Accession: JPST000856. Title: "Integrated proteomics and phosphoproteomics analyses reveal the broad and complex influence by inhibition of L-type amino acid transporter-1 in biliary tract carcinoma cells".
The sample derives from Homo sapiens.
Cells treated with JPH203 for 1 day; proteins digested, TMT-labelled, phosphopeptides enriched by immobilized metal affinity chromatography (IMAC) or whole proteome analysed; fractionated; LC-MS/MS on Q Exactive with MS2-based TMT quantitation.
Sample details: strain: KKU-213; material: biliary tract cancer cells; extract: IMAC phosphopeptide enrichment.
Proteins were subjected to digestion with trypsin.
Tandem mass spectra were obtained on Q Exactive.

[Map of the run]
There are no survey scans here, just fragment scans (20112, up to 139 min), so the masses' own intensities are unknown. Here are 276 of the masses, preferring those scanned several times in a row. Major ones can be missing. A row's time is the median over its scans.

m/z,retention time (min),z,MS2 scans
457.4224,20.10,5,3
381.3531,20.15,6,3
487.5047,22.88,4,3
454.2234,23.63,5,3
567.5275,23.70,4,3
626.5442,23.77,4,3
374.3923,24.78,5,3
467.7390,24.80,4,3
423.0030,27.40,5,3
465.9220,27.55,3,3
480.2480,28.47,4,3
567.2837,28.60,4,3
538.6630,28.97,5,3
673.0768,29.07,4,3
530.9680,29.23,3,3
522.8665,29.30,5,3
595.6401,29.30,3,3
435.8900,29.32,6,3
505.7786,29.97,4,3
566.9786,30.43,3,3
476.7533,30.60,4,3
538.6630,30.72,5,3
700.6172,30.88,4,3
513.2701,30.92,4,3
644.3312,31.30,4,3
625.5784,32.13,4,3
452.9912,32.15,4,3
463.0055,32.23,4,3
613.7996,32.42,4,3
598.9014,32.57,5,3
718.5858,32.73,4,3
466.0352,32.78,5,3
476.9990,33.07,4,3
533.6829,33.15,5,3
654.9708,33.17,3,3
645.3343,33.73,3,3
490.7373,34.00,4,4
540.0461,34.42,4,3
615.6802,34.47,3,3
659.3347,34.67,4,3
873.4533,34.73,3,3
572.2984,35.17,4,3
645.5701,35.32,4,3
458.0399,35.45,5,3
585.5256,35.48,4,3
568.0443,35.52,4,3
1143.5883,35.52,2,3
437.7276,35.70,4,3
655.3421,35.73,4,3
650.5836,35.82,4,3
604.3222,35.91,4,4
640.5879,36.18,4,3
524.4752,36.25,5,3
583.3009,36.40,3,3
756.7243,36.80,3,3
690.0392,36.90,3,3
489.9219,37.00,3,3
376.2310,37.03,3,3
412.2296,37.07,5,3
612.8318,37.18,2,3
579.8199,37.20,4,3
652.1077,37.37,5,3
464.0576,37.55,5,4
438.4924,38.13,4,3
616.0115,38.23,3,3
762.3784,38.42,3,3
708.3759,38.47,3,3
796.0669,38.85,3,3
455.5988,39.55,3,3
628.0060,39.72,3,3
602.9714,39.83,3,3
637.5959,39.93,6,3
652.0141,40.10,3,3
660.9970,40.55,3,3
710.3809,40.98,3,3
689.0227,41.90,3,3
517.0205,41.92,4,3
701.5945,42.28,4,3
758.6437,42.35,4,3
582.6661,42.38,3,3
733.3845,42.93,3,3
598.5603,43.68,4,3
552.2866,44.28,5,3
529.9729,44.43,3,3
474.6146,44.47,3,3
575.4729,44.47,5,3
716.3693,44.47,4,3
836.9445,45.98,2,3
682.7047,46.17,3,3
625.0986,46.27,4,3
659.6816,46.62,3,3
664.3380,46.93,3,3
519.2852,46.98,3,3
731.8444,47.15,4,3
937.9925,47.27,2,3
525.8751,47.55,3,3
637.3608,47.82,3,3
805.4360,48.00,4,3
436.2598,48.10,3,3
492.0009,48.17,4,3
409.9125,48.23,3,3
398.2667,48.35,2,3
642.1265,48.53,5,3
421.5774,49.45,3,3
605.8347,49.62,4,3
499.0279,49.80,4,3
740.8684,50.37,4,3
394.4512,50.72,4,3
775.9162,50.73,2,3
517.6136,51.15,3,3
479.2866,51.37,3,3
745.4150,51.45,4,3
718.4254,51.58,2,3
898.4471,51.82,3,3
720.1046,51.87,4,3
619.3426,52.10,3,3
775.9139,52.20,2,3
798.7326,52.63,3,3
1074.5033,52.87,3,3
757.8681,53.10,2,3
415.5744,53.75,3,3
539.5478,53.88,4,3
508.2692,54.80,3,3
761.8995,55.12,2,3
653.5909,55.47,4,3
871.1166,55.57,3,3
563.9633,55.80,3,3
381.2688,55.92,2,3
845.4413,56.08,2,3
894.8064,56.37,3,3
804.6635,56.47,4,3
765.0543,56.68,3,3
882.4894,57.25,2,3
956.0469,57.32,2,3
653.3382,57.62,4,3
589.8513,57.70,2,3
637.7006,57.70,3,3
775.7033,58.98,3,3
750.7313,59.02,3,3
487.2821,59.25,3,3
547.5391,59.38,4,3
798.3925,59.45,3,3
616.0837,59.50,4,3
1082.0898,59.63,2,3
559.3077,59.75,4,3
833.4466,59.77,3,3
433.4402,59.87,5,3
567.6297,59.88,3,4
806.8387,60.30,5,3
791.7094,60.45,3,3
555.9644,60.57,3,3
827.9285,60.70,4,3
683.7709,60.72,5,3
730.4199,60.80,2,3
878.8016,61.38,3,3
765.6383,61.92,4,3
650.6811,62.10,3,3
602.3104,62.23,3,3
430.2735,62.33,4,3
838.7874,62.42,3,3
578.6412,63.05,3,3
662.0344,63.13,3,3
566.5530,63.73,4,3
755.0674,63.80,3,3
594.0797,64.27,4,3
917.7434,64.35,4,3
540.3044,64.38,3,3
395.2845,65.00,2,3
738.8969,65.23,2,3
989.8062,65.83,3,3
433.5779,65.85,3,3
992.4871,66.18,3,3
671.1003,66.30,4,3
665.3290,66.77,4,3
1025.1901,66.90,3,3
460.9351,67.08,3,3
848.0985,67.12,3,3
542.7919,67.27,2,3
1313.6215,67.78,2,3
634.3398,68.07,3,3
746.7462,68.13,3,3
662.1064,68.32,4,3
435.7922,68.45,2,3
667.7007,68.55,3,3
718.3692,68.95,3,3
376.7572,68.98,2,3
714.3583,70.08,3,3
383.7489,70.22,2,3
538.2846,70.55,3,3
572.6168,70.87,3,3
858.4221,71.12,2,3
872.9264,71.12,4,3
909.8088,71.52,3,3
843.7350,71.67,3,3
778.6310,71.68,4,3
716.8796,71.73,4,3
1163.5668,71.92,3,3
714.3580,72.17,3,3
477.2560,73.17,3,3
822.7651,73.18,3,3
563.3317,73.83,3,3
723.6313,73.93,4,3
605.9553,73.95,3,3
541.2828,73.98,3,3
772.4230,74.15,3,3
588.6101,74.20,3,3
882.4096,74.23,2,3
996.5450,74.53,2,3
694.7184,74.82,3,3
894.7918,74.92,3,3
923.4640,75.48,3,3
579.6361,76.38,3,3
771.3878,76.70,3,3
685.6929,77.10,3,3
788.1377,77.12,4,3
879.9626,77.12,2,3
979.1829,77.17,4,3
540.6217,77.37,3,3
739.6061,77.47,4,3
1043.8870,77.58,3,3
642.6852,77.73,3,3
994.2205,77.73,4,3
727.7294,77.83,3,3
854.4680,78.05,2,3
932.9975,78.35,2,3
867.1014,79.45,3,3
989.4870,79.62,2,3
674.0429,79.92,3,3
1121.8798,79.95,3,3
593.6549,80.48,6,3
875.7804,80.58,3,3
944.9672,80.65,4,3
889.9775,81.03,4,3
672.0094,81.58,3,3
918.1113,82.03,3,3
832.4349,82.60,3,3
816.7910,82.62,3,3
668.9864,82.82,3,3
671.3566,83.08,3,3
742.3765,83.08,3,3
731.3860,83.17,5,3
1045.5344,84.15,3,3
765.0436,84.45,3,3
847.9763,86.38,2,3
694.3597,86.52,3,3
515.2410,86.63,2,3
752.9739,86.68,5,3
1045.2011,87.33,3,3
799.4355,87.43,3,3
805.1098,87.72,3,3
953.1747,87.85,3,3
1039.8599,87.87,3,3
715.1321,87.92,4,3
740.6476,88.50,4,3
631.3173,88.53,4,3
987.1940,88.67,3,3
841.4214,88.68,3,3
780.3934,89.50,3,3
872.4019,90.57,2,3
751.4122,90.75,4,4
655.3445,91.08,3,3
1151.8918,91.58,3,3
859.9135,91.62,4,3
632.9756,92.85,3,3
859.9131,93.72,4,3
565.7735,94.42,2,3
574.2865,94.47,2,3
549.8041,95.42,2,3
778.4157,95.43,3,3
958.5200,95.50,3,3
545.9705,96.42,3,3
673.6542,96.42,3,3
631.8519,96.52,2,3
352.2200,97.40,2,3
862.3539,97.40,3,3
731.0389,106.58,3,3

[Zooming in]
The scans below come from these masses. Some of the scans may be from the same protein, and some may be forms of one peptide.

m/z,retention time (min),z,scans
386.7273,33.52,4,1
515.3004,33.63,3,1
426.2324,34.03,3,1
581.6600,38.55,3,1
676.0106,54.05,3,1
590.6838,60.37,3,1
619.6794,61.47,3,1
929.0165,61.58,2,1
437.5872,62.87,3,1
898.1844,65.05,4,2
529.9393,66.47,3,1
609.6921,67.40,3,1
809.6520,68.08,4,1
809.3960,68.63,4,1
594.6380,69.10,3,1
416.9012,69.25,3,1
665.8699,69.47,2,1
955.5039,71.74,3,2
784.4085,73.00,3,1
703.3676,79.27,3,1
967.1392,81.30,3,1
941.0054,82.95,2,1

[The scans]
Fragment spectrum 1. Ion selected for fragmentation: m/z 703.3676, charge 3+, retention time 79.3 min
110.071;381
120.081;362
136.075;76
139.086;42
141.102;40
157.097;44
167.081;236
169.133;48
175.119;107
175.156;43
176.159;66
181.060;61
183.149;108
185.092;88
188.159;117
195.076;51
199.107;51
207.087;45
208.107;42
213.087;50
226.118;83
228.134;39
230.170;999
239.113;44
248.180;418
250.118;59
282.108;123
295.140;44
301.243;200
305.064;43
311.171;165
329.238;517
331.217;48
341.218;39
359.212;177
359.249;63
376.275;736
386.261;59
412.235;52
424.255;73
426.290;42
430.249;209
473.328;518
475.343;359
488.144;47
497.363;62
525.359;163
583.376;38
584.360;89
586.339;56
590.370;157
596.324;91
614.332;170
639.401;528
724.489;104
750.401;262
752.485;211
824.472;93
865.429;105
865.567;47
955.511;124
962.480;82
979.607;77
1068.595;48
Peak assignments:
* 376.275 = y1 +K(+229.16)
* 475.343 = y2 +V
* 590.370 = y3 +D
* 750.401 = y4 +C(+57.02)
* 865.429 = y5 +D
* 962.480 = y6 +P
* 329.238 = b1 +(+229.16)-V
* 426.290 = b2 +P
* 525.359 = b3 +V
* 639.401 = b4 +N
* 752.485 = b5 +L
* 865.567 = b6 +L
* 979.607 = b7 +N
* 359.249 = y1-NH3
* 301.243 = a1
* 497.363 = a3
* 724.489 = a5
* 311.171 = internal PVN
* 341.218 = internal NLL
* 424.255 = internal PVNL
* 488.144 = internal PDC(+57.02)D
* 230.170 = whole tag
Proposed sequence: (+229.16)-VPVNLLNS(+79.97)PDC(+57.02)DVK(+229.16) - 99%
Source protein: Dual specificity protein kinase TTK (TTK, P33981)

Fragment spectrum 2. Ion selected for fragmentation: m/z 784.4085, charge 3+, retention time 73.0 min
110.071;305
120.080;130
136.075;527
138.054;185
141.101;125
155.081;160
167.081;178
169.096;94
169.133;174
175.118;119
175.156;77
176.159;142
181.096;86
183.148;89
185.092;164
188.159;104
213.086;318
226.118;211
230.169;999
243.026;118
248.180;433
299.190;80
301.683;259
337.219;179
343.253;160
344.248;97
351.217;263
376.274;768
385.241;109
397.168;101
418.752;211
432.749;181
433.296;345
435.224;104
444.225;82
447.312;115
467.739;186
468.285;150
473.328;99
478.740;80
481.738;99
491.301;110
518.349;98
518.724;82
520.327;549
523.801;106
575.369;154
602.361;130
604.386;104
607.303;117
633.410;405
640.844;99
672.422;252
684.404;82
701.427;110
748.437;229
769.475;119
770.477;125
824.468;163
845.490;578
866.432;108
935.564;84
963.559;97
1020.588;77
Peak assignments:
* 376.274 = y1 +K(+229.16)
* 433.296 = y2 +G
* 520.327 = y3 +S
* 633.410 = y4 +L
* 748.437 = y5 +D
* 845.490 = y6 +P
* 481.738 = b5++
* 602.361 = b3-H3PO4
* 301.683 = b3-H3PO4++
* 701.427 = b4-H3PO4
* 351.217 = b4-H3PO4++
* 432.749 = b5-H3PO4++
* 963.559 = b6-H3PO4
* 640.844 = b9-H3PO4++
* 120.080 = immonium F
* 136.075 = immonium Y
* 230.169 = whole tag
Proposed sequence: (+229.16)-RFS(+79.97)VYVTESQPDLSGK(+229.16) - 98%
Source protein: Translation initiation factor eIF2B subunit alpha (EIF2B1, Q14232)

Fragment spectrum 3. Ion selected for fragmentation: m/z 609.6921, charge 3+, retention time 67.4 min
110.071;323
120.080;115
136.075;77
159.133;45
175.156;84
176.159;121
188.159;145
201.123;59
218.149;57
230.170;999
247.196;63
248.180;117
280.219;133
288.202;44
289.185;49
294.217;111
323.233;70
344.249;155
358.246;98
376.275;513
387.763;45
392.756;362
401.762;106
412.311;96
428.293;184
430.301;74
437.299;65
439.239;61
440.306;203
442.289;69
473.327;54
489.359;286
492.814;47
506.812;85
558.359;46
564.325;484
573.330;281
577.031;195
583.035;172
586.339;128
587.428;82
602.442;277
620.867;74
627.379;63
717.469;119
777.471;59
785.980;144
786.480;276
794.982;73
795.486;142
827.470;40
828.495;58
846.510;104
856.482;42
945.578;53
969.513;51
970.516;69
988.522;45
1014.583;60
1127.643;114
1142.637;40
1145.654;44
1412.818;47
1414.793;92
Peak assignments:
* 376.275 = y1 +K(+229.16)
* 489.359 = y2 +L
* 602.442 = y3 +I
* 717.469 = y4 +D
* 846.510 = y5 +E
* 945.578 = y6 +V
* 587.428 = b1 +(+229.16)-K(+229.16)
* 294.217 = b1++
* 358.246 = b2++ +Q
* 828.495 = y5-H2O
* 392.756 = b3-H3PO4++
* 442.289 = b4-H3PO4++
* 506.812 = b5-H3PO4++
* 1127.643 = b6-H3PO4
* 564.325 = b6-H3PO4++
* 620.867 = b7-H3PO4++
* 577.031 = precursor-H3PO4+++
* 230.170 = whole tag
Proposed sequence: (+229.16)-K(+229.16)QS(+79.97)VEDILK(+229.16) - 99%
Source protein: Phosphoglucomutase-1 (PGM1, P36871)

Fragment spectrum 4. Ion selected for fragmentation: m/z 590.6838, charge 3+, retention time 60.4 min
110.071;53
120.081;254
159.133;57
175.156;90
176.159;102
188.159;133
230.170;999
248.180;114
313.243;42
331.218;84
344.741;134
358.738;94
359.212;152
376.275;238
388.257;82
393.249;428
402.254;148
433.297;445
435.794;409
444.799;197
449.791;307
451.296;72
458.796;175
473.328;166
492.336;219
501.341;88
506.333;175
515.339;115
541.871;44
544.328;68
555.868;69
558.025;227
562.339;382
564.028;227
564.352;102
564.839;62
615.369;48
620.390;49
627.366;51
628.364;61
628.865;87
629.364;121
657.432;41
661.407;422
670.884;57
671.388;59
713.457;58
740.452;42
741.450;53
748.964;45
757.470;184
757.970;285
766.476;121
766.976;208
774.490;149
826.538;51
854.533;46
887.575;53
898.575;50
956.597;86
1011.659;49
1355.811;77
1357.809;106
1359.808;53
Peak assignments:
* 376.275 = y1 +K(+229.16)
* 433.297 = y2 +G
* 562.339 = y3 +E
* 661.407 = y4 +V
* 774.490 = y5 +I
* 887.575 = y6 +L
* 359.212 = b1 +(+229.16)-E
* 358.738 = b2++ +K(+229.16)
* 544.328 = y3-H2O
* 757.470 = y5-NH3
* 956.597 = y7-H3PO4
* 657.432 = y8-H3PO4++
* 393.249 = b3-H3PO4++
* 898.575 = b4-H3PO4
* 449.791 = b4-H3PO4++
* 1011.659 = b5-H3PO4
* 506.333 = b5-H3PO4++
* 555.868 = b6-H3PO4++
* 620.390 = b7-H3PO4++
* 331.218 = a1
* 558.025 = precursor-H3PO4+++
* 230.170 = whole tag
Proposed sequence: (+229.16)-EK(+229.16)S(+79.97)LIVEGK(+229.16) - 99%
Source protein: Protein DEK (DEK, P35659)

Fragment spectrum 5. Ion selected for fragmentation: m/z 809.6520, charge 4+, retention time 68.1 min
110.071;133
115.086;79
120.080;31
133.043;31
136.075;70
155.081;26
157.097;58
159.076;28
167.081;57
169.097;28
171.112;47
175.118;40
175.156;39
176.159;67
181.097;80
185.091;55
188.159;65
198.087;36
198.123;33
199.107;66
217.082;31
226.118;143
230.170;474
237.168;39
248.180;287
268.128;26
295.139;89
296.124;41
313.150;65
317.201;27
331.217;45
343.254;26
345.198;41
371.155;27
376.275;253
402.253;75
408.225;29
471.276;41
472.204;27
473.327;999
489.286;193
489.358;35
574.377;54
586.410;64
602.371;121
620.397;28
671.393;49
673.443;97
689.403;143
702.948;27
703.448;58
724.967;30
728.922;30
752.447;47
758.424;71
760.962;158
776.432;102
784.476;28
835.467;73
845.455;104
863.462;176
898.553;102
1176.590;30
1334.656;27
Peak assignments:
* 376.275 = y1 +K(+229.16)
* 473.327 = y2 +P
* 237.168 = y2++
* 586.410 = y3 +L
* 673.443 = y4 +S
* 898.553 = y6 +PQ
* 331.217 = b1 +(+229.16)-T
* 402.253 = b2 +A
* 489.286 = b3 +S
* 602.371 = b4 +I
* 689.403 = b5 +S
* 776.432 = b6 +S
* 863.462 = b7 +S
* 1176.590 = b10 +PSE
* 1334.656 = b12 +GT
* 784.476 = y5-NH3
* 471.276 = b3-H2O
* 671.393 = b5-H2O
* 758.424 = b6-H2O
* 845.455 = b7-H2O
* 574.377 = a4
* 835.467 = a7
* 157.097 = internal VG
* 159.076 = internal AS
* 167.081 = internal SP-H2O
* 171.112 = internal TP-CO
* 181.097 = internal TP-H2O
* 185.091 = internal SP
* 198.123 = internal PQ-CO
* 199.107 = internal TP
* 217.082 = internal SE
* 226.118 = internal PQ
* 295.139 = internal PQS-H2O
* 313.150 = internal PQS
* 371.155 = internal PSEG
* 472.204 = internal PSEGT
* 133.043 = immonium C(cam)
* 136.075 = immonium Y
* 230.170 = whole tag
Proposed sequence: (+229.16)-TASISSSPSEGTPTVGSYGC(+57.02)T(+79.97)PQSLPK(+229.16) isolated at M+1 - 55%; or (+229.16)-TASISSSPSEGTPTVGS(+79.97)YGC(+57.02)TPQSLPK(+229.16) isolated at M+1 - 15%; or (+229.16)-TASISSSPSEGTPT(+79.97)VGSYGC(+57.02)TPQSLPK(+229.16) isolated at M+1 - 10%; or (+229.16)-TASISSSPSEGTPTVGSY(+79.97)GC(+57.02)TPQSLPK(+229.16) isolated at M+1 - 10%
Source protein: La-related protein 1 (LARP1, Q6PKG0)

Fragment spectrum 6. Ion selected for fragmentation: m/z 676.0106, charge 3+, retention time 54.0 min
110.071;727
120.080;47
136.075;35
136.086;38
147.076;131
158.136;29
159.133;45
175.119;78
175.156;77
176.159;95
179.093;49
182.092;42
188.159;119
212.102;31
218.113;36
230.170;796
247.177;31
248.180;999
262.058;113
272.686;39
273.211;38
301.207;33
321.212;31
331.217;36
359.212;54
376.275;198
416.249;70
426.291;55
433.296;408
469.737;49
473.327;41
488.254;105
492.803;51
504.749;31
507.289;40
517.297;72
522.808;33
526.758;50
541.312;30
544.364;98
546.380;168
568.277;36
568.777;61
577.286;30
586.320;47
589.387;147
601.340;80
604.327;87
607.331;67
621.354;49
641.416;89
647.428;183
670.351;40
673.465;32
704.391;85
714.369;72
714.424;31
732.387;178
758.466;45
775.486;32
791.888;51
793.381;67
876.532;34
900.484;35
Peak assignments:
* 376.275 = y1 +K(+229.16)
* 433.296 = y2 +G
* 546.380 = y3 +L
* 647.428 = y4 +T
* 775.486 = y5 +Q
* 876.532 = y6 +T
* 416.249 = b1 +(+229.16)-W
* 517.297 = b2 +T
* 604.327 = b3 +S
* 732.387 = b4 +Q
* 758.466 = y5-NH3
* 586.320 = b3-H2O
* 714.369 = b4-H2O
* 469.737 = b6-H3PO4++
* 526.758 = b7-H3PO4++
* 577.286 = b8-H3PO4++
* 704.391 = a4
* 110.071 = immonium H
* 230.170 = whole tag
Proposed sequence: (+229.16)-WTSQHS(+79.97)NTQTLGK(+229.16) - 99%
Source protein: La-related protein 1 (LARP1, Q6PKG0)

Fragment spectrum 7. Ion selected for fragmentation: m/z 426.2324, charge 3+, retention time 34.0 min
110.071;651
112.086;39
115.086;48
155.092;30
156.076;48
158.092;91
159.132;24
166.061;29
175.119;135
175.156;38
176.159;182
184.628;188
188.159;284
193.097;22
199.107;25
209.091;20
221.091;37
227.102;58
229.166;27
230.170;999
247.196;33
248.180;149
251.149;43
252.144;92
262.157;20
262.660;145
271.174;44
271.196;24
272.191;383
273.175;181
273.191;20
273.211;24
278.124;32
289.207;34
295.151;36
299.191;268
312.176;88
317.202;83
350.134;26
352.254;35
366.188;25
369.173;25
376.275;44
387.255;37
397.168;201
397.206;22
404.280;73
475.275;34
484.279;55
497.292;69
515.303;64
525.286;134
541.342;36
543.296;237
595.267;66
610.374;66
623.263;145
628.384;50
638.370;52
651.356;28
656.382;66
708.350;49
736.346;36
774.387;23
Peak assignments: no assignments
Proposed sequence: unknown

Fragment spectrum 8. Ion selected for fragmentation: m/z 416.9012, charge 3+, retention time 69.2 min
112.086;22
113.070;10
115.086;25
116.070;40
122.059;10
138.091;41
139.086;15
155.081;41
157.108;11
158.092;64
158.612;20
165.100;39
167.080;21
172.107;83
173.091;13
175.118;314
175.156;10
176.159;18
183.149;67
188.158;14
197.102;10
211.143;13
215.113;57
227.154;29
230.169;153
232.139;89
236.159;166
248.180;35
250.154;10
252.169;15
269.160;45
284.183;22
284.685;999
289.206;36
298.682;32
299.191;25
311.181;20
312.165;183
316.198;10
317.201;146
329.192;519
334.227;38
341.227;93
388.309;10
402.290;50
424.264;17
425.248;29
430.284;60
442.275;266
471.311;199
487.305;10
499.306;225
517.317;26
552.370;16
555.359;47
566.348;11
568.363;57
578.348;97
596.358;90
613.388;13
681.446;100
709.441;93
Peak assignments:
* 175.118 = y1 +R
* 232.139 = y2 +G
* 329.192 = y3 +P
* 165.100 = y3++
* 442.275 = y4 +I
* 250.154 = y5++ +G
* 157.108 = y1-H2O
* 158.092 = y1-NH3
* 215.113 = y2-NH3
* 311.181 = y3-H2O
* 312.165 = y3-NH3
* 424.264 = y4-H2O
* 425.248 = y4-NH3
* 112.086 = immonium R-NH3
* 230.169 = whole tag
Proposed sequence: (+229.16)-GDPGPPGIPGR - 90%
Source protein: Collagen alpha-1(III) chain (COL3A1, P02461)

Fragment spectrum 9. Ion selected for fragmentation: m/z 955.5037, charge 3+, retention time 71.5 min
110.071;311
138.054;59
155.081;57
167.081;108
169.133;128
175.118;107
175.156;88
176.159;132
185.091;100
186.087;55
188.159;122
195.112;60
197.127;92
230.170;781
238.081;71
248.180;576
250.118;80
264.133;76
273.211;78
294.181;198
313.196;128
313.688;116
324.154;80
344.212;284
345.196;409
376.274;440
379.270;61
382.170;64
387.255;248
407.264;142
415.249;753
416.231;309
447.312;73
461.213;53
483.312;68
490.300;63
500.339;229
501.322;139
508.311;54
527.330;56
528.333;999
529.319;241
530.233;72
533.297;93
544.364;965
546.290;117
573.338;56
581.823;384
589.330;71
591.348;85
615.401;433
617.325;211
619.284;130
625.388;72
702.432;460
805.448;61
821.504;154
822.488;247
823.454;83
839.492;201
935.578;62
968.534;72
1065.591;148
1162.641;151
Peak assignments:
* 376.274 = y1 +K(+229.16)
* 447.312 = y2 +A
* 544.364 = y3 +P
* 615.401 = y4 +A
* 702.432 = y5 +S
* 839.492 = y6 +H
* 968.534 = y7 +E
* 1065.591 = y8 +P
* 533.297 = y8++
* 1162.641 = y9 +P
* 581.823 = y9++
* 344.212 = b1 +(+229.16)-N
* 415.249 = b2 +A
* 528.333 = b3 +L
* 625.388 = b4 +P
* 821.504 = b6 +PV
* 387.255 = a2
* 500.339 = a3
* 167.081 = internal SP-H2O
* 169.133 = internal PV-CO
* 185.091 = internal SP
* 186.087 = internal GQ
* 195.112 = internal PP
* 197.127 = internal PV
* 294.181 = internal PPV
* 324.154 = internal PPE
* 407.264 = internal LPPV
* 461.213 = internal PPEH
* 619.284 = internal PPEHSA
* 110.071 = immonium H
* 230.170 = whole tag
Proposed sequence: (+229.16)-NALPPVLT(+79.97)TVN(+0.98)GQSPPEHSAPAK(+229.16) - 50%; or (+229.16)-NALPPVLT(+79.97)TVNGQSPPEHSAPAK(+229.16) isolated at M+1 - 15%; or (+229.16)-NALPPVLTTVNGQS(+79.97)PPEHSAPAK(+229.16) isolated at M+1 - 10%; or (+229.16)-NALPPVLTT(+79.97)VNGQSPPEHSAPAK(+229.16) isolated at M+1 - 5%; or another sequence or form - 20%
Source protein: La-related protein 1 (LARP1, Q6PKG0)

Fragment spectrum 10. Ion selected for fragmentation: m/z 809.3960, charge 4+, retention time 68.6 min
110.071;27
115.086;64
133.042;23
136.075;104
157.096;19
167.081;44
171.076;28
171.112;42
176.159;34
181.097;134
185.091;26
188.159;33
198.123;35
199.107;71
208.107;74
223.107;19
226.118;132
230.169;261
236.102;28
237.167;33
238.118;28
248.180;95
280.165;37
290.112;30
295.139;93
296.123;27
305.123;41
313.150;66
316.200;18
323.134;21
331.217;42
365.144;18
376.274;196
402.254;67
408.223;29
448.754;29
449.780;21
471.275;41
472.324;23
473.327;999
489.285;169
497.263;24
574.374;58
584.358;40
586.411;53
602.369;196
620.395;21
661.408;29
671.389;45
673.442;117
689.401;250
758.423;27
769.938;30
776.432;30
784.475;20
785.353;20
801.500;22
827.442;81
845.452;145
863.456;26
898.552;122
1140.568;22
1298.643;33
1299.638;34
Peak assignments:
* 376.274 = y1 +K(+229.16)
* 473.327 = y2 +P
* 237.167 = y2++
* 586.411 = y3 +L
* 673.442 = y4 +S
* 801.500 = y5 +Q
* 898.552 = y6 +P
* 449.780 = y6++
* 331.217 = b1 +(+229.16)-T
* 402.254 = b2 +A
* 489.285 = b3 +S
* 602.369 = b4 +I
* 689.401 = b5 +S
* 776.432 = b6 +S
* 863.456 = b7 +S
* 784.475 = y5-NH3
* 471.275 = b3-H2O
* 584.358 = b4-H2O
* 671.389 = b5-H2O
* 758.423 = b6-H2O
* 845.452 = b7-H2O
* 574.374 = a4
* 661.408 = a5
* 157.096 = internal VG
* 167.081 = internal SP-H2O
* 171.112 = internal PT-CO
* 181.097 = internal PT-H2O
* 185.091 = internal SP
* 198.123 = internal PQ-CO
* 199.107 = internal PT
* 226.118 = internal PQ
* 295.139 = internal PQS-H2O
* 313.150 = internal PQS
* 365.144 = internal GSYG
* 133.042 = immonium C(cam)
* 136.075 = immonium Y
* 230.169 = whole tag
Proposed sequence: (+229.16)-TASISSSPSEGT(+79.97)PTVGSYGC(+57.02)TPQSLPK(+229.16) - 40%; or (+229.16)-TASISSSPSEGTPTVGSYGC(+57.02)T(+79.97)PQSLPK(+229.16) - 15%; or (+229.16)-TASISSS(+79.97)PSEGTPTVGSYGC(+57.02)TPQSLPK(+229.16) - 15%; or (+229.16)-TASISSSPSEGTPTVGS(+79.97)YGC(+57.02)TPQSLPK(+229.16) - 10%; or another sequence or form - 20%
Source protein: La-related protein 1 (LARP1, Q6PKG0), if the peptide is right

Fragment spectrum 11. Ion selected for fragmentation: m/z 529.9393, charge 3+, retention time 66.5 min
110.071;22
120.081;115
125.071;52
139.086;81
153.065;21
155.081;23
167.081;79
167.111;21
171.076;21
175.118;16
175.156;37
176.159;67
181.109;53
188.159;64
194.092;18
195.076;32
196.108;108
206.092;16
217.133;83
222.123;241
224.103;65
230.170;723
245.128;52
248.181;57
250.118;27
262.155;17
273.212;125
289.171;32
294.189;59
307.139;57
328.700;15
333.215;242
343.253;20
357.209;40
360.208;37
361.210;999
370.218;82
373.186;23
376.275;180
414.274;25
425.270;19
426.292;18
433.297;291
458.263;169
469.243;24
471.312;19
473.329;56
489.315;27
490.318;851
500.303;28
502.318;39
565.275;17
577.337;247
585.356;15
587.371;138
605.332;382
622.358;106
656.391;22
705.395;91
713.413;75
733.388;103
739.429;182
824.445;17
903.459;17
Peak assignments:
* 376.275 = y1 +K(+229.16)
* 433.297 = y2 +G
* 490.318 = y3 +G
* 587.371 = y4 +P
* 294.189 = y4++
* 361.210 = b1 +(+229.16)-M
* 458.263 = b2 +P
* 605.332 = b3 +F
* 733.388 = b4 +Q
* 656.391 = y5-H3PO4
* 328.700 = y5-H3PO4++
* 903.459 = b6-H3PO4
* 333.215 = a1
* 577.337 = a3
* 705.395 = a4
* 155.081 = internal PG
* 217.133 = internal PF-CO
* 245.128 = internal PF
* 373.186 = internal PFQ
* 120.081 = immonium F
* 230.170 = whole tag
Proposed sequence: (+229.16)-MPFQTS(+79.97)PGGK(+229.16) - 90%; or (+229.16)-MPFQT(+79.97)SPGGK(+229.16) - 5%
Source protein: Methyl-CpG-binding protein 2 (MECP2, P51608)

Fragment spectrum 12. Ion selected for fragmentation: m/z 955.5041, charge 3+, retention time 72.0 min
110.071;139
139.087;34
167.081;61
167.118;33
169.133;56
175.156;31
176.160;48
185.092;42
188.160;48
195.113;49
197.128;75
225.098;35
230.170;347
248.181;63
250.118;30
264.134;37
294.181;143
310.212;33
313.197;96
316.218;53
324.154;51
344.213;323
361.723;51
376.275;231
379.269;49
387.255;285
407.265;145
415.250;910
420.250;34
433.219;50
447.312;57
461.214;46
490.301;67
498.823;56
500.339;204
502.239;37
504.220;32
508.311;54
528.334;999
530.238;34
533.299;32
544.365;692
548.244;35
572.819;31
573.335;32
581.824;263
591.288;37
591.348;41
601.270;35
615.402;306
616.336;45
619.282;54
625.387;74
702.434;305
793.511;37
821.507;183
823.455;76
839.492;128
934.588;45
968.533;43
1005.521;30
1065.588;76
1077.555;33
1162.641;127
Peak assignments:
* 376.275 = y1 +K(+229.16)
* 447.312 = y2 +A
* 544.365 = y3 +P
* 615.402 = y4 +A
* 702.434 = y5 +S
* 839.492 = y6 +H
* 420.250 = y6++
* 968.533 = y7 +E
* 1065.588 = y8 +P
* 533.299 = y8++
* 1162.641 = y9 +P
* 581.824 = y9++
* 344.213 = b1 +(+229.16)-N
* 415.250 = b2 +A
* 528.334 = b3 +L
* 625.387 = b4 +P
* 821.507 = b6 +PV
* 934.588 = b7 +L
* 572.819 = y9-H2O++
* 616.336 = y10-H3PO4++
* 316.218 = a1
* 387.255 = a2
* 500.339 = a3
* 793.511 = a6
* 167.118 = internal PP-CO
* 169.133 = internal PV-CO
* 195.113 = internal PP
* 197.128 = internal PV
* 225.098 = internal HS
* 294.181 = internal PPV
* 310.212 = internal PVL
* 324.154 = internal PPE
* 407.265 = internal LPPV
* 461.214 = internal PPEH
* 508.311 = internal PPVLT
* 548.244 = internal PPEHS
* 619.282 = internal PPEHSA
* 110.071 = immonium H
* 230.170 = whole tag
Proposed sequence: (+229.16)-NALPPVLTTVNGQS(+79.97)PPEHSAPAK(+229.16) isolated at M+1 - 85%; or (+229.16)-NALPPVLTT(+79.97)VN(+0.98)GQSPPEHSAPAK(+229.16) - 5%
Source protein: La-related protein 1 (LARP1, Q6PKG0)

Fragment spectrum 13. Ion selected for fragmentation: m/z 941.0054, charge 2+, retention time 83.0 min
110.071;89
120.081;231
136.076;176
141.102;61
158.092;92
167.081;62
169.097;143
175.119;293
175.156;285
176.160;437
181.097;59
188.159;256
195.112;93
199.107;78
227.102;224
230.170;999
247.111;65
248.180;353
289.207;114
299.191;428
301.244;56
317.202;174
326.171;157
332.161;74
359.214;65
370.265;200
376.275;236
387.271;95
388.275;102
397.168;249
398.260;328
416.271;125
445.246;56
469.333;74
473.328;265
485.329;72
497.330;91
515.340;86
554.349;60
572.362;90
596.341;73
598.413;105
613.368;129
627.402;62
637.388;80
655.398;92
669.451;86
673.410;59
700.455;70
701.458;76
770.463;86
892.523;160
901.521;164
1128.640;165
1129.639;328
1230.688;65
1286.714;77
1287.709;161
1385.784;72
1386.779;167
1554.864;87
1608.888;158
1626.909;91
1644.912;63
Peak assignments:
* 175.119 = y1 +R
* 387.271 = y3 +VL
* 613.368 = y5 +PE
* 1128.640 = y10
* 1286.714 = y12 +GT
* 1385.784 = y13 +V
* 397.168 = b1 +(+229.16)-S(+79.97)
* 158.092 = y1-NH3
* 596.341 = y5-NH3
* 398.260 = b2-H3PO4
* 497.330 = b3-H3PO4
* 554.349 = b4-H3PO4
* 655.398 = b5-H3PO4
* 326.171 = internal PEV
* 332.161 = internal PAY
* 445.246 = internal PAYL
* 136.076 = immonium Y
* 230.170 = whole tag
Proposed sequence: (+229.16)-S(+79.97)VVGTPAYLAPEVLR - 85%; or (+229.16)-SVVGT(+79.97)PAYLAPEVLR - 10%
Source protein: Serine/threonine-protein kinase D1 (PRKD1, Q15139) (or a close relative)

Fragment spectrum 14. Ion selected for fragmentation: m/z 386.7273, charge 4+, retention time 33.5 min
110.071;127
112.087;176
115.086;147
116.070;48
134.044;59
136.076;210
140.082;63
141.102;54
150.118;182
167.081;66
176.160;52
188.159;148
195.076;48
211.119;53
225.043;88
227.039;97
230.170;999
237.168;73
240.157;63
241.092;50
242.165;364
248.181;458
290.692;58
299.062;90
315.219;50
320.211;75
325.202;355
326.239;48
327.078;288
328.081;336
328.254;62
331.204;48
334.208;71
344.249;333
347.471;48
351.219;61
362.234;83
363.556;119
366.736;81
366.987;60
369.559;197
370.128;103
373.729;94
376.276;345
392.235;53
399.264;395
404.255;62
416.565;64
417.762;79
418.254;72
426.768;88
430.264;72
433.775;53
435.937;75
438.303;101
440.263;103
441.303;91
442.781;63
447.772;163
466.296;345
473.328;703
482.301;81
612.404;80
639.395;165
Peak assignments:
* 376.276 = y1 +K(+229.16)
* 473.328 = y2 +P
* 237.168 = y2++
* 315.219 = y3++ +R
* 399.264 = y5++ +PA
* 242.165 = b2++ +(+229.16)-PR
* 290.692 = b3++ +P
* 612.404 = y3-NH3
* 433.775 = y6-H3PO4++
* 482.301 = y7-H3PO4++
* 466.296 = b2-NH3
* 325.202 = b4-H3PO4++
* 373.729 = b5-H3PO4++
* 362.234 = precursor-H3PO4++++
* 112.087 = immonium R-NH3
* 230.170 = whole tag
Proposed sequence: (+229.16)-PRPS(+79.97)PARPK(+229.16) - 99%
Source protein: La-related protein 1 (LARP1, Q6PKG0)

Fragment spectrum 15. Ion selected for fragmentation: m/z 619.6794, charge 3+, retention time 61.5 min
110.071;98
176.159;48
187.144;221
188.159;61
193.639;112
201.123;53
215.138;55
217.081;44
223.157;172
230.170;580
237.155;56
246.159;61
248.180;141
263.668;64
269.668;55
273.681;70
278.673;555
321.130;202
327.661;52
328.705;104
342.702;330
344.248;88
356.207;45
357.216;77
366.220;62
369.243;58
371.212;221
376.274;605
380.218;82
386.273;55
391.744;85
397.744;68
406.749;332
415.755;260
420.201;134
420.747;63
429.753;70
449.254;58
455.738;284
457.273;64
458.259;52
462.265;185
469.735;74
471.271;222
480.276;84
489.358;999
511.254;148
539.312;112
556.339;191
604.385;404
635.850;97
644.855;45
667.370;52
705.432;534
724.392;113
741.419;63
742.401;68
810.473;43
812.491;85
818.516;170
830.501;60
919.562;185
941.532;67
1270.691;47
Peak assignments:
* 376.274 = y1 +K(+229.16)
* 489.358 = y2 +L
* 604.385 = y3 +D
* 705.432 = y4 +T
* 818.516 = y5 +L
* 919.562 = y6 +T
* 386.273 = b1 +(+229.16)-R
* 193.639 = b1++
* 237.155 = b2++ +S
* 327.661 = b3++ +T(+79.97)
* 420.201 = b5++ +QG
* 469.735 = b6++ +V
* 556.339 = b3-H3PO4
* 278.673 = b3-H3PO4++
* 342.702 = b4-H3PO4++
* 741.419 = b5-H3PO4
* 371.212 = b5-H3PO4++
* 420.747 = b6-H3PO4++
* 941.532 = b7-H3PO4
* 471.271 = b7-H3PO4++
* 511.254 = b7-H2O++
* 1270.691 = b10-H3PO4
* 635.850 = b10-H3PO4++
* 187.144 = internal TL-CO
* 201.123 = internal VT
* 215.138 = internal TL
* 217.081 = internal TD
* 230.170 = whole tag
Proposed sequence: (+229.16)-RST(+79.97)QGVTLTDLK(+229.16) - 90%; or (+229.16)-RS(+79.97)TQGVTLTDLK(+229.16) - 5%
Source protein: Protein phosphatase 1 regulatory subunit 12C (PPP1R12C, Q9BZL4)

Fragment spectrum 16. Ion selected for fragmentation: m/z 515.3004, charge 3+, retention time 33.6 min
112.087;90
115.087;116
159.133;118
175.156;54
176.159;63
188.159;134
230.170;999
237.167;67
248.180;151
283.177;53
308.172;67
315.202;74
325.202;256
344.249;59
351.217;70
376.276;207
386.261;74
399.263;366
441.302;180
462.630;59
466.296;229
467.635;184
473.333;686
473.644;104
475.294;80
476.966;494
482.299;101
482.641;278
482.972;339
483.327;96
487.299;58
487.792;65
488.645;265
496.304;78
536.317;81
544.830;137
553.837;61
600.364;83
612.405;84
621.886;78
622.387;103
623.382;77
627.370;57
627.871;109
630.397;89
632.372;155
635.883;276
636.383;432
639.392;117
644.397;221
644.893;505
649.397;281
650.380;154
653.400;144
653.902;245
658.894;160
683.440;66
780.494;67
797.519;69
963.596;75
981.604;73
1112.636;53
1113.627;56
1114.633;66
Same neutral mass as scan 14, in a different charge state and at about the same time. Recurring here: scan 14's y1, y2, y2++ and y5++.
Peak assignments:
* 376.276 = y1 +K(+229.16)
* 473.333 = y2 +P
* 237.167 = y2++
* 797.519 = y5 +PAR
* 399.263 = y5++
* 483.327 = b2 +(+229.16)-PR
* 612.405 = y3-NH3
* 683.440 = y4-NH3
* 780.494 = y5-NH3
* 963.596 = y7-H3PO4
* 482.299 = y7-H3PO4++
* 466.296 = b2-NH3
* 649.397 = b4-H3PO4
* 325.202 = b4-H3PO4++
* 487.299 = b7-H3PO4++
* 482.641 = precursor-H3PO4+++
* 112.087 = immonium R-NH3
* 230.170 = whole tag
* 482.972 = precursor-H3PO4+++ M+1
Proposed sequence: (+229.16)-PRPS(+79.97)PARPK(+229.16) - 99%
Source protein: La-related protein 1 (LARP1, Q6PKG0)

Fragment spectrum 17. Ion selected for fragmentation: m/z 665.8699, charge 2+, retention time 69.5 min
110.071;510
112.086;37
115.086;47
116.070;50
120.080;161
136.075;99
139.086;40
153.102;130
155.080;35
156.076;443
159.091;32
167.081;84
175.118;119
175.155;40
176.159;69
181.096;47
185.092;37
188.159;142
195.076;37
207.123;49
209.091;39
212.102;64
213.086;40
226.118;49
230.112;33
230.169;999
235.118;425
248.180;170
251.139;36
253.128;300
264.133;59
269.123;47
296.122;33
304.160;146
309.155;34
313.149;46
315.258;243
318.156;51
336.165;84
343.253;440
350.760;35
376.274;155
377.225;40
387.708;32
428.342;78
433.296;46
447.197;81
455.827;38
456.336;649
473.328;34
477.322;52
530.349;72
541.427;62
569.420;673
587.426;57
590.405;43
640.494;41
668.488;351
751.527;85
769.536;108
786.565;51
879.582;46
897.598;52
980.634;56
Peak assignments:
* 156.076 = y1 +H
* 253.128 = y2 +P
* 343.253 = b1 +(+229.16)-I
* 456.336 = b2 +L
* 569.420 = b3 +I
* 668.488 = b4 +V
* 769.536 = b5 +T
* 897.598 = b6 +Q
* 235.118 = y2-H2O
* 336.165 = y3-H3PO4
* 751.527 = b5-H2O
* 879.582 = b6-H2O
* 980.634 = b7-H3PO4
* 315.258 = a1
* 428.342 = a2
* 541.427 = a3
* 640.494 = a4
* 212.102 = internal TQ-H2O
* 230.112 = internal TQ
* 110.071 = immonium H
* 230.169 = whole tag
Proposed sequence: (+229.16)-ILIVTQT(+79.97)PH - 99%
Source protein: La-related protein 1 (LARP1, Q6PKG0)

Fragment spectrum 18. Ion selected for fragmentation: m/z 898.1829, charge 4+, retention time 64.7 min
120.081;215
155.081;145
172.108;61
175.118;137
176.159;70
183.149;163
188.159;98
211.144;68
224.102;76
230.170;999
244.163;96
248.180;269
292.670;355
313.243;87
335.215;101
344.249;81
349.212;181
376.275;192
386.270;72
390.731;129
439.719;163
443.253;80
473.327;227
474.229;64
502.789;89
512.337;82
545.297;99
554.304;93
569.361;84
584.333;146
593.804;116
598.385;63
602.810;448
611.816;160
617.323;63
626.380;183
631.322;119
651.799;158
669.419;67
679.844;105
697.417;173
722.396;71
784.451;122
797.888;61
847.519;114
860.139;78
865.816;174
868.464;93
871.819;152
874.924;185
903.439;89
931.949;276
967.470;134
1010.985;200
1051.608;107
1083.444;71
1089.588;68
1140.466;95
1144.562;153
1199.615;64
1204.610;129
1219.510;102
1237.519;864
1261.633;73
Peak assignments:
* 175.118 = y1 +R
* 1083.444 = y13
* 1140.466 = y14 +G
* 1237.519 = y15 +P
* 797.888 = y16++ +K(+229.16)
* 874.924 = y18++ +PG
* 903.439 = y19++ +G
* 931.949 = y20++ +G
* 967.470 = y21++ +A
* 1010.985 = y22++ +S
* 1144.562 = y25++ +GPL
* 386.270 = b1 +(+229.16)-R
* 651.799 = b9++
* 1219.510 = y15-H2O
* 584.333 = b3-H3PO4
* 292.670 = b3-H3PO4++
* 697.417 = b4-H3PO4
* 349.212 = b4-H3PO4++
* 439.719 = b5-H2O++
* 443.253 = b6-H3PO4++
* 1089.588 = b8-H3PO4
* 545.297 = b8-H3PO4++
* 1204.610 = b9-H3PO4
* 602.810 = b9-H3PO4++
* 1261.633 = b10-H3PO4
* 631.322 = b10-H3PO4++
* 679.844 = b11-H3PO4++
* 155.081 = internal GP
* 183.149 = internal PL-CO
* 211.144 = internal PL
* 512.337 = internal PGK(+229.16)
* 569.361 = internal GPGK(+229.16)
* 120.081 = immonium F
* 230.170 = whole tag
Proposed sequence: (+229.16)-RES(+79.97)LTSFGN(+0.98)GPLSAGGPGK(+229.16)PGGGGGGSGSSSMSR - 90%
Source protein: Inositol 1,4,5-trisphosphate-gated calcium channel ITPR1 (ITPR1, Q14643)

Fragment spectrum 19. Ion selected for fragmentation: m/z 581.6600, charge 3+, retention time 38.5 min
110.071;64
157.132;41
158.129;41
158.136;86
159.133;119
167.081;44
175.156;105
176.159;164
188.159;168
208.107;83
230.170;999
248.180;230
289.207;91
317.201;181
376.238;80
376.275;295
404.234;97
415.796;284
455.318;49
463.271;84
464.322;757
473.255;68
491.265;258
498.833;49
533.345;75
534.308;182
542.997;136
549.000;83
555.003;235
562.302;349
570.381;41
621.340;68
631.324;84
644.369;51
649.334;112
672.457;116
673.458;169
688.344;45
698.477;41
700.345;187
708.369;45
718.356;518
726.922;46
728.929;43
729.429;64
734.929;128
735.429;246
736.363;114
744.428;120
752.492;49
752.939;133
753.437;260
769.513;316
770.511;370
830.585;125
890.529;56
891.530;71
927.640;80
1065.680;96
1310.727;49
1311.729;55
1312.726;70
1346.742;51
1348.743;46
Peak assignments:
* 376.275 = y1 +K(+229.16)
* 830.585 = y3 +PK(+229.16)
* 415.796 = y3++
* 927.640 = y4 +P
* 464.322 = y4++
* 317.201 = b1 +(+229.16)-S
* 404.234 = b2 +S
* 491.265 = b3 +S
* 562.302 = b4 +A
* 649.334 = b5 +S
* 498.833 = y5-H3PO4++
* 473.255 = b3-H2O
* 631.324 = b5-H2O
* 718.356 = b6-H3PO4
* 289.207 = a1
* 376.238 = a2
* 463.271 = a3
* 534.308 = a4
* 621.340 = a5
* 549.000 = precursor-H3PO4+++
* 230.170 = whole tag
Proposed sequence: (+229.16)-SSSASS(+79.97)PPK(+229.16)K(+229.16) - 99%
Source protein: Methyl-CpG-binding protein 2 (MECP2, P51608)

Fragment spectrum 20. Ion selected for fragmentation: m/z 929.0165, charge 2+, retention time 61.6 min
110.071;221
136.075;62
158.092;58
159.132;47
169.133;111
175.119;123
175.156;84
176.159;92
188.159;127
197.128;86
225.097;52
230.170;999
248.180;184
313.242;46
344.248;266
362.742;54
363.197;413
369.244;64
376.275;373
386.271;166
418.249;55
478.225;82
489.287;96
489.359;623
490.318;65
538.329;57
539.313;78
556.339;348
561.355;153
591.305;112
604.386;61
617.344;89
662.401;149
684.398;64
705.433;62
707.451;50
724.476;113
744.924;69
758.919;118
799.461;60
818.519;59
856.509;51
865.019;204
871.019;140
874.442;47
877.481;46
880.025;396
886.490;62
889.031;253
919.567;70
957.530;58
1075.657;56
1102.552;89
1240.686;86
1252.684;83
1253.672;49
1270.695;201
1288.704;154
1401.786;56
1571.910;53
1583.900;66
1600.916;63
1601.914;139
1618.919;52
Same neutral mass as scan 15, at another charge and at about the same time. Shared peaks include scan 15's b1, y1, y2, y3, y4, y5 and y6.
Peak assignments:
* 376.275 = y1 +K(+229.16)
* 489.359 = y2 +L
* 604.386 = y3 +D
* 705.433 = y4 +T
* 818.519 = y5 +L
* 919.567 = y6 +T
* 1075.657 = y8 +GV
* 538.329 = y8++
* 386.271 = b1 +(+229.16)-R
* 556.339 = b3-H3PO4
* 684.398 = b4-H3PO4
* 1270.695 = b10-H3PO4
* 880.025 = precursor-H3PO4++
* 230.170 = whole tag
Proposed sequence: (+229.16)-RST(+79.97)QGVTLTDLK(+229.16) - 50%; or (+229.16)-RS(+79.97)TQGVTLTDLK(+229.16) - 45%
Source protein: Protein phosphatase 1 regulatory subunit 12C (PPP1R12C, Q9BZL4)

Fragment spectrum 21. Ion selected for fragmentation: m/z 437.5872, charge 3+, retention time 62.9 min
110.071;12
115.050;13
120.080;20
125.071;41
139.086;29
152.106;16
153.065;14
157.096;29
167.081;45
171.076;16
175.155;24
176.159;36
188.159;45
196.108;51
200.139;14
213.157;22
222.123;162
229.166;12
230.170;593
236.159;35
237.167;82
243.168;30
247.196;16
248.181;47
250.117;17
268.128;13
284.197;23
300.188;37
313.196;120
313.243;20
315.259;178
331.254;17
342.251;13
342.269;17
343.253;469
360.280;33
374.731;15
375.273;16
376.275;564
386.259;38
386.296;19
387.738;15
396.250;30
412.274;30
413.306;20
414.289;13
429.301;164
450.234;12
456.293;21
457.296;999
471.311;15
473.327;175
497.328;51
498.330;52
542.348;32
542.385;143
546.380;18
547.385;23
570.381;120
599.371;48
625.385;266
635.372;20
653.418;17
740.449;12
Peak assignments:
* 376.275 = y1 +K(+229.16)
* 473.327 = y2 +P
* 237.167 = y2++
* 343.253 = b1 +(+229.16)-L
* 457.296 = b2 +N
* 570.381 = b3 +L
* 542.348 = y3-H3PO4
* 653.418 = b4-H2O
* 740.449 = b5-H3PO4
* 315.259 = a1
* 429.301 = a2
* 542.385 = a3
* 230.170 = whole tag
Proposed sequence: (+229.16)-LNLTS(+79.97)PK(+229.16) - 75%; or (+229.16)-LNLT(+79.97)SPK(+229.16) - 20%
Source protein: Ankyrin repeat and KH domain-containing protein 1 (ANKHD1, Q8IWZ3)

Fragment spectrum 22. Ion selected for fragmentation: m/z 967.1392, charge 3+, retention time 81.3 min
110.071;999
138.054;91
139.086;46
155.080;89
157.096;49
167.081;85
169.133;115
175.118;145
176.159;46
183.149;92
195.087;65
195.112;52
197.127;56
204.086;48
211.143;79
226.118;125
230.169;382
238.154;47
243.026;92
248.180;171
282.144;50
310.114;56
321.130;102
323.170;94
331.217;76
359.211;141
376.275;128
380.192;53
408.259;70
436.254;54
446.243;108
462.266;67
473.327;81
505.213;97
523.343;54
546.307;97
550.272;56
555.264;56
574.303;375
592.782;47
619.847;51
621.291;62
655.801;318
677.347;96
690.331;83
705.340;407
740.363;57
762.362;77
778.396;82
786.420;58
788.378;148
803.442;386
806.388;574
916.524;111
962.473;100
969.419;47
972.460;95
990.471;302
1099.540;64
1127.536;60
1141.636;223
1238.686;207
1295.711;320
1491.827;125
Peak assignments:
* 175.118 = y1 +R
* 462.266 = y4 +SSL
* 803.442 = y7 +PIM
* 916.524 = y8 +L
* 1141.636 = y10 +PQ
* 1238.686 = y11 +P
* 619.847 = y11++
* 1295.711 = y12 +G
* 1491.827 = y14 +PV
* 359.211 = b1 +(+229.16)-E
* 446.243 = b2 +S
* 574.303 = b3 +Q
* 705.340 = b4 +M
* 806.388 = b5 +T
* 990.471 = b7 +PS
* 1127.536 = b8 +H
* 592.782 = b9++ +G
* 621.291 = b10++ +G
* 786.420 = y7-NH3
* 788.378 = b5-H2O
* 972.460 = b7-H2O
* 555.264 = b8-H2O++
* 655.801 = b11-H3PO4++
* 331.217 = a1
* 546.307 = a3
* 677.347 = a4
* 778.396 = a5
* 962.473 = a7
* 1099.540 = a8
* 155.080 = internal GP
* 157.096 = internal VG
* 169.133 = internal PV-CO
* 183.149 = internal LP-CO
* 195.087 = internal HG
* 195.112 = internal PP
* 197.127 = internal PV
* 211.143 = internal LP
* 226.118 = internal PQ
* 323.170 = internal PPQ
* 380.192 = internal GPPQ
* 436.254 = internal PPQL
* 110.071 = immonium H
* 230.169 = whole tag
Proposed sequence: (+229.16)-ESQMTPSHGGS(+79.97)PVGPPQLPIMSSLR - 99%
Source protein: Peregrin (BRPF1, P55201)

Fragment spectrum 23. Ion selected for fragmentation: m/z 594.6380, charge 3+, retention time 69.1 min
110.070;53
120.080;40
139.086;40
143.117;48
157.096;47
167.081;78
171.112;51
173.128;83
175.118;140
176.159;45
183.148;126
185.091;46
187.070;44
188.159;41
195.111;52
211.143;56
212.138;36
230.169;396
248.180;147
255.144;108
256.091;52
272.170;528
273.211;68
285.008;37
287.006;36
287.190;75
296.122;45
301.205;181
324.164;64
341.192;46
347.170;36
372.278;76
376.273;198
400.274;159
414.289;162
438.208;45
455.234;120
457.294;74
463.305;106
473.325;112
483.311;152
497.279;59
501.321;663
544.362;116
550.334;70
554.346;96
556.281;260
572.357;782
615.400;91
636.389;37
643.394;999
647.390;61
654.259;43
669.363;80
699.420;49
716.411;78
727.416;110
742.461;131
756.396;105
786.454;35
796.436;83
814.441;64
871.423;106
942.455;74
Peak assignments:
* 175.118 = y1 +R
* 272.170 = y2 +P
* 654.259 = y5 +TNS(+79.97)
* 301.205 = b1 +(+229.16)-A
* 414.289 = b2 +L
* 501.321 = b3 +S
* 572.357 = b4 +A
* 643.394 = b5 +A
* 742.461 = b6 +V
* 255.144 = y2-NH3
* 341.192 = y3-H3PO4
* 455.234 = y4-H3PO4
* 556.281 = y5-H3PO4
* 669.363 = y6-H3PO4
* 756.396 = y7-H3PO4
* 871.423 = y8-H3PO4
* 942.455 = y9-H3PO4
* 483.311 = b3-H2O
* 554.346 = b4-H2O
* 273.211 = a1
* 473.325 = a3
* 544.362 = a4
* 615.400 = a5
* 143.117 = internal AV-CO
* 171.112 = internal AV
* 187.070 = internal AD
* 230.169 = whole tag
Proposed sequence: (+229.16)-ALSAAVADSLTNS(+79.97)PR - 99%
Source protein: Genetic suppressor element 1 (GSE1, Q14687)

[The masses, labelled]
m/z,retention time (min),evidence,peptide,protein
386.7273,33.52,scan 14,(+229.16)-PRPS(+79.97)PARPK(+229.16),LARP1
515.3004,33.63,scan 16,(+229.16)-PRPS(+79.97)PARPK(+229.16),LARP1
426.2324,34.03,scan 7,not assigned,-
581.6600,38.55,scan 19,(+229.16)-SSSASS(+79.97)PPK(+229.16)K(+229.16),MECP2
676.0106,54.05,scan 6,(+229.16)-WTSQHS(+79.97)NTQTLGK(+229.16),LARP1
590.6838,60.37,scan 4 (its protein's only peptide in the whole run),(+229.16)-EK(+229.16)S(+79.97)LIVEGK(+229.16),DEK (rests on one peptide)
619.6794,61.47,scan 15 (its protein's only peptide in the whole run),(+229.16)-RST(+79.97)QGVTLTDLK(+229.16) (site uncertain),PPP1R12C (rests on one peptide)
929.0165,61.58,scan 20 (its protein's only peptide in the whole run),(+229.16)-RST(+79.97)QGVTLTDLK(+229.16) (site uncertain),PPP1R12C (rests on one peptide)
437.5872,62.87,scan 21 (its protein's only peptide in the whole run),(+229.16)-LNLTS(+79.97)PK(+229.16) (site uncertain),ANKHD1 (rests on one peptide)
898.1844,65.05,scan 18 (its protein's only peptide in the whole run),(+229.16)-RES(+79.97)LTSFGN(+0.98)GPLSAGGPGK(+229.16)PGGGGGGSGSSSMSR,ITPR1 (rests on one peptide)
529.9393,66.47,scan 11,(+229.16)-MPFQTS(+79.97)PGGK(+229.16) (site uncertain),MECP2
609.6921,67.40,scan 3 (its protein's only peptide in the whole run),(+229.16)-K(+229.16)QS(+79.97)VEDILK(+229.16),PGM1 (rests on one peptide)
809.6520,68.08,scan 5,(+229.16)-TASISSSPSEGTPTVGSYGC(+57.02)T(+79.97)PQSLPK(+229.16) isolated at M+1 (site uncertain),LARP1
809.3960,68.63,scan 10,(+229.16)-TASISSSPSEGT(+79.97)PTVGSYGC(+57.02)TPQSLPK(+229.16) (only a guess),"LARP1, if the peptide is right"
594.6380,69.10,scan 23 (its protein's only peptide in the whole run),(+229.16)-ALSAAVADSLTNS(+79.97)PR,GSE1 (rests on one peptide)
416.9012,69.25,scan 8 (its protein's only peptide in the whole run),(+229.16)-GDPGPPGIPGR,COL3A1 (rests on one peptide)
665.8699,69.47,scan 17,(+229.16)-ILIVTQT(+79.97)PH,LARP1
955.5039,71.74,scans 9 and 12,(+229.16)-NALPPVLTTVNGQS(+79.97)PPEHSAPAK(+229.16) isolated at M+1 (modification uncertain),LARP1
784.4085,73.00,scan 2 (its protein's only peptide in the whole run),(+229.16)-RFS(+79.97)VYVTESQPDLSGK(+229.16),EIF2B1 (rests on one peptide)
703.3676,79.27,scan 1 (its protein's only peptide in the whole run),(+229.16)-VPVNLLNS(+79.97)PDC(+57.02)DVK(+229.16),TTK (rests on one peptide)
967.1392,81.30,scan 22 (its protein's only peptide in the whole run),(+229.16)-ESQMTPSHGGS(+79.97)PVGPPQLPIMSSLR,BRPF1 (rests on one peptide)
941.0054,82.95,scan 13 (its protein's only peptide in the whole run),(+229.16)-S(+79.97)VVGTPAYLAPEVLR (site uncertain),PRKD1 (or a close relative) (rests on one peptide)

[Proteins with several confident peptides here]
- Scans 5, 6, 9, 12, 14, 16 and 17: 5 peptides of La-related protein 1 (LARP1, Q6PKG0). These scans cover residues 130-152, 564-572, 643-651, 845-871 and 1084-1096 of its 1096 residues. Scan 10 may belong here too.
- Scans 11 and 19: 2 peptides of Methyl-CpG-binding protein 2 (MECP2, P51608). These scans cover residues 224-233 and 355-364 of its 486 residues.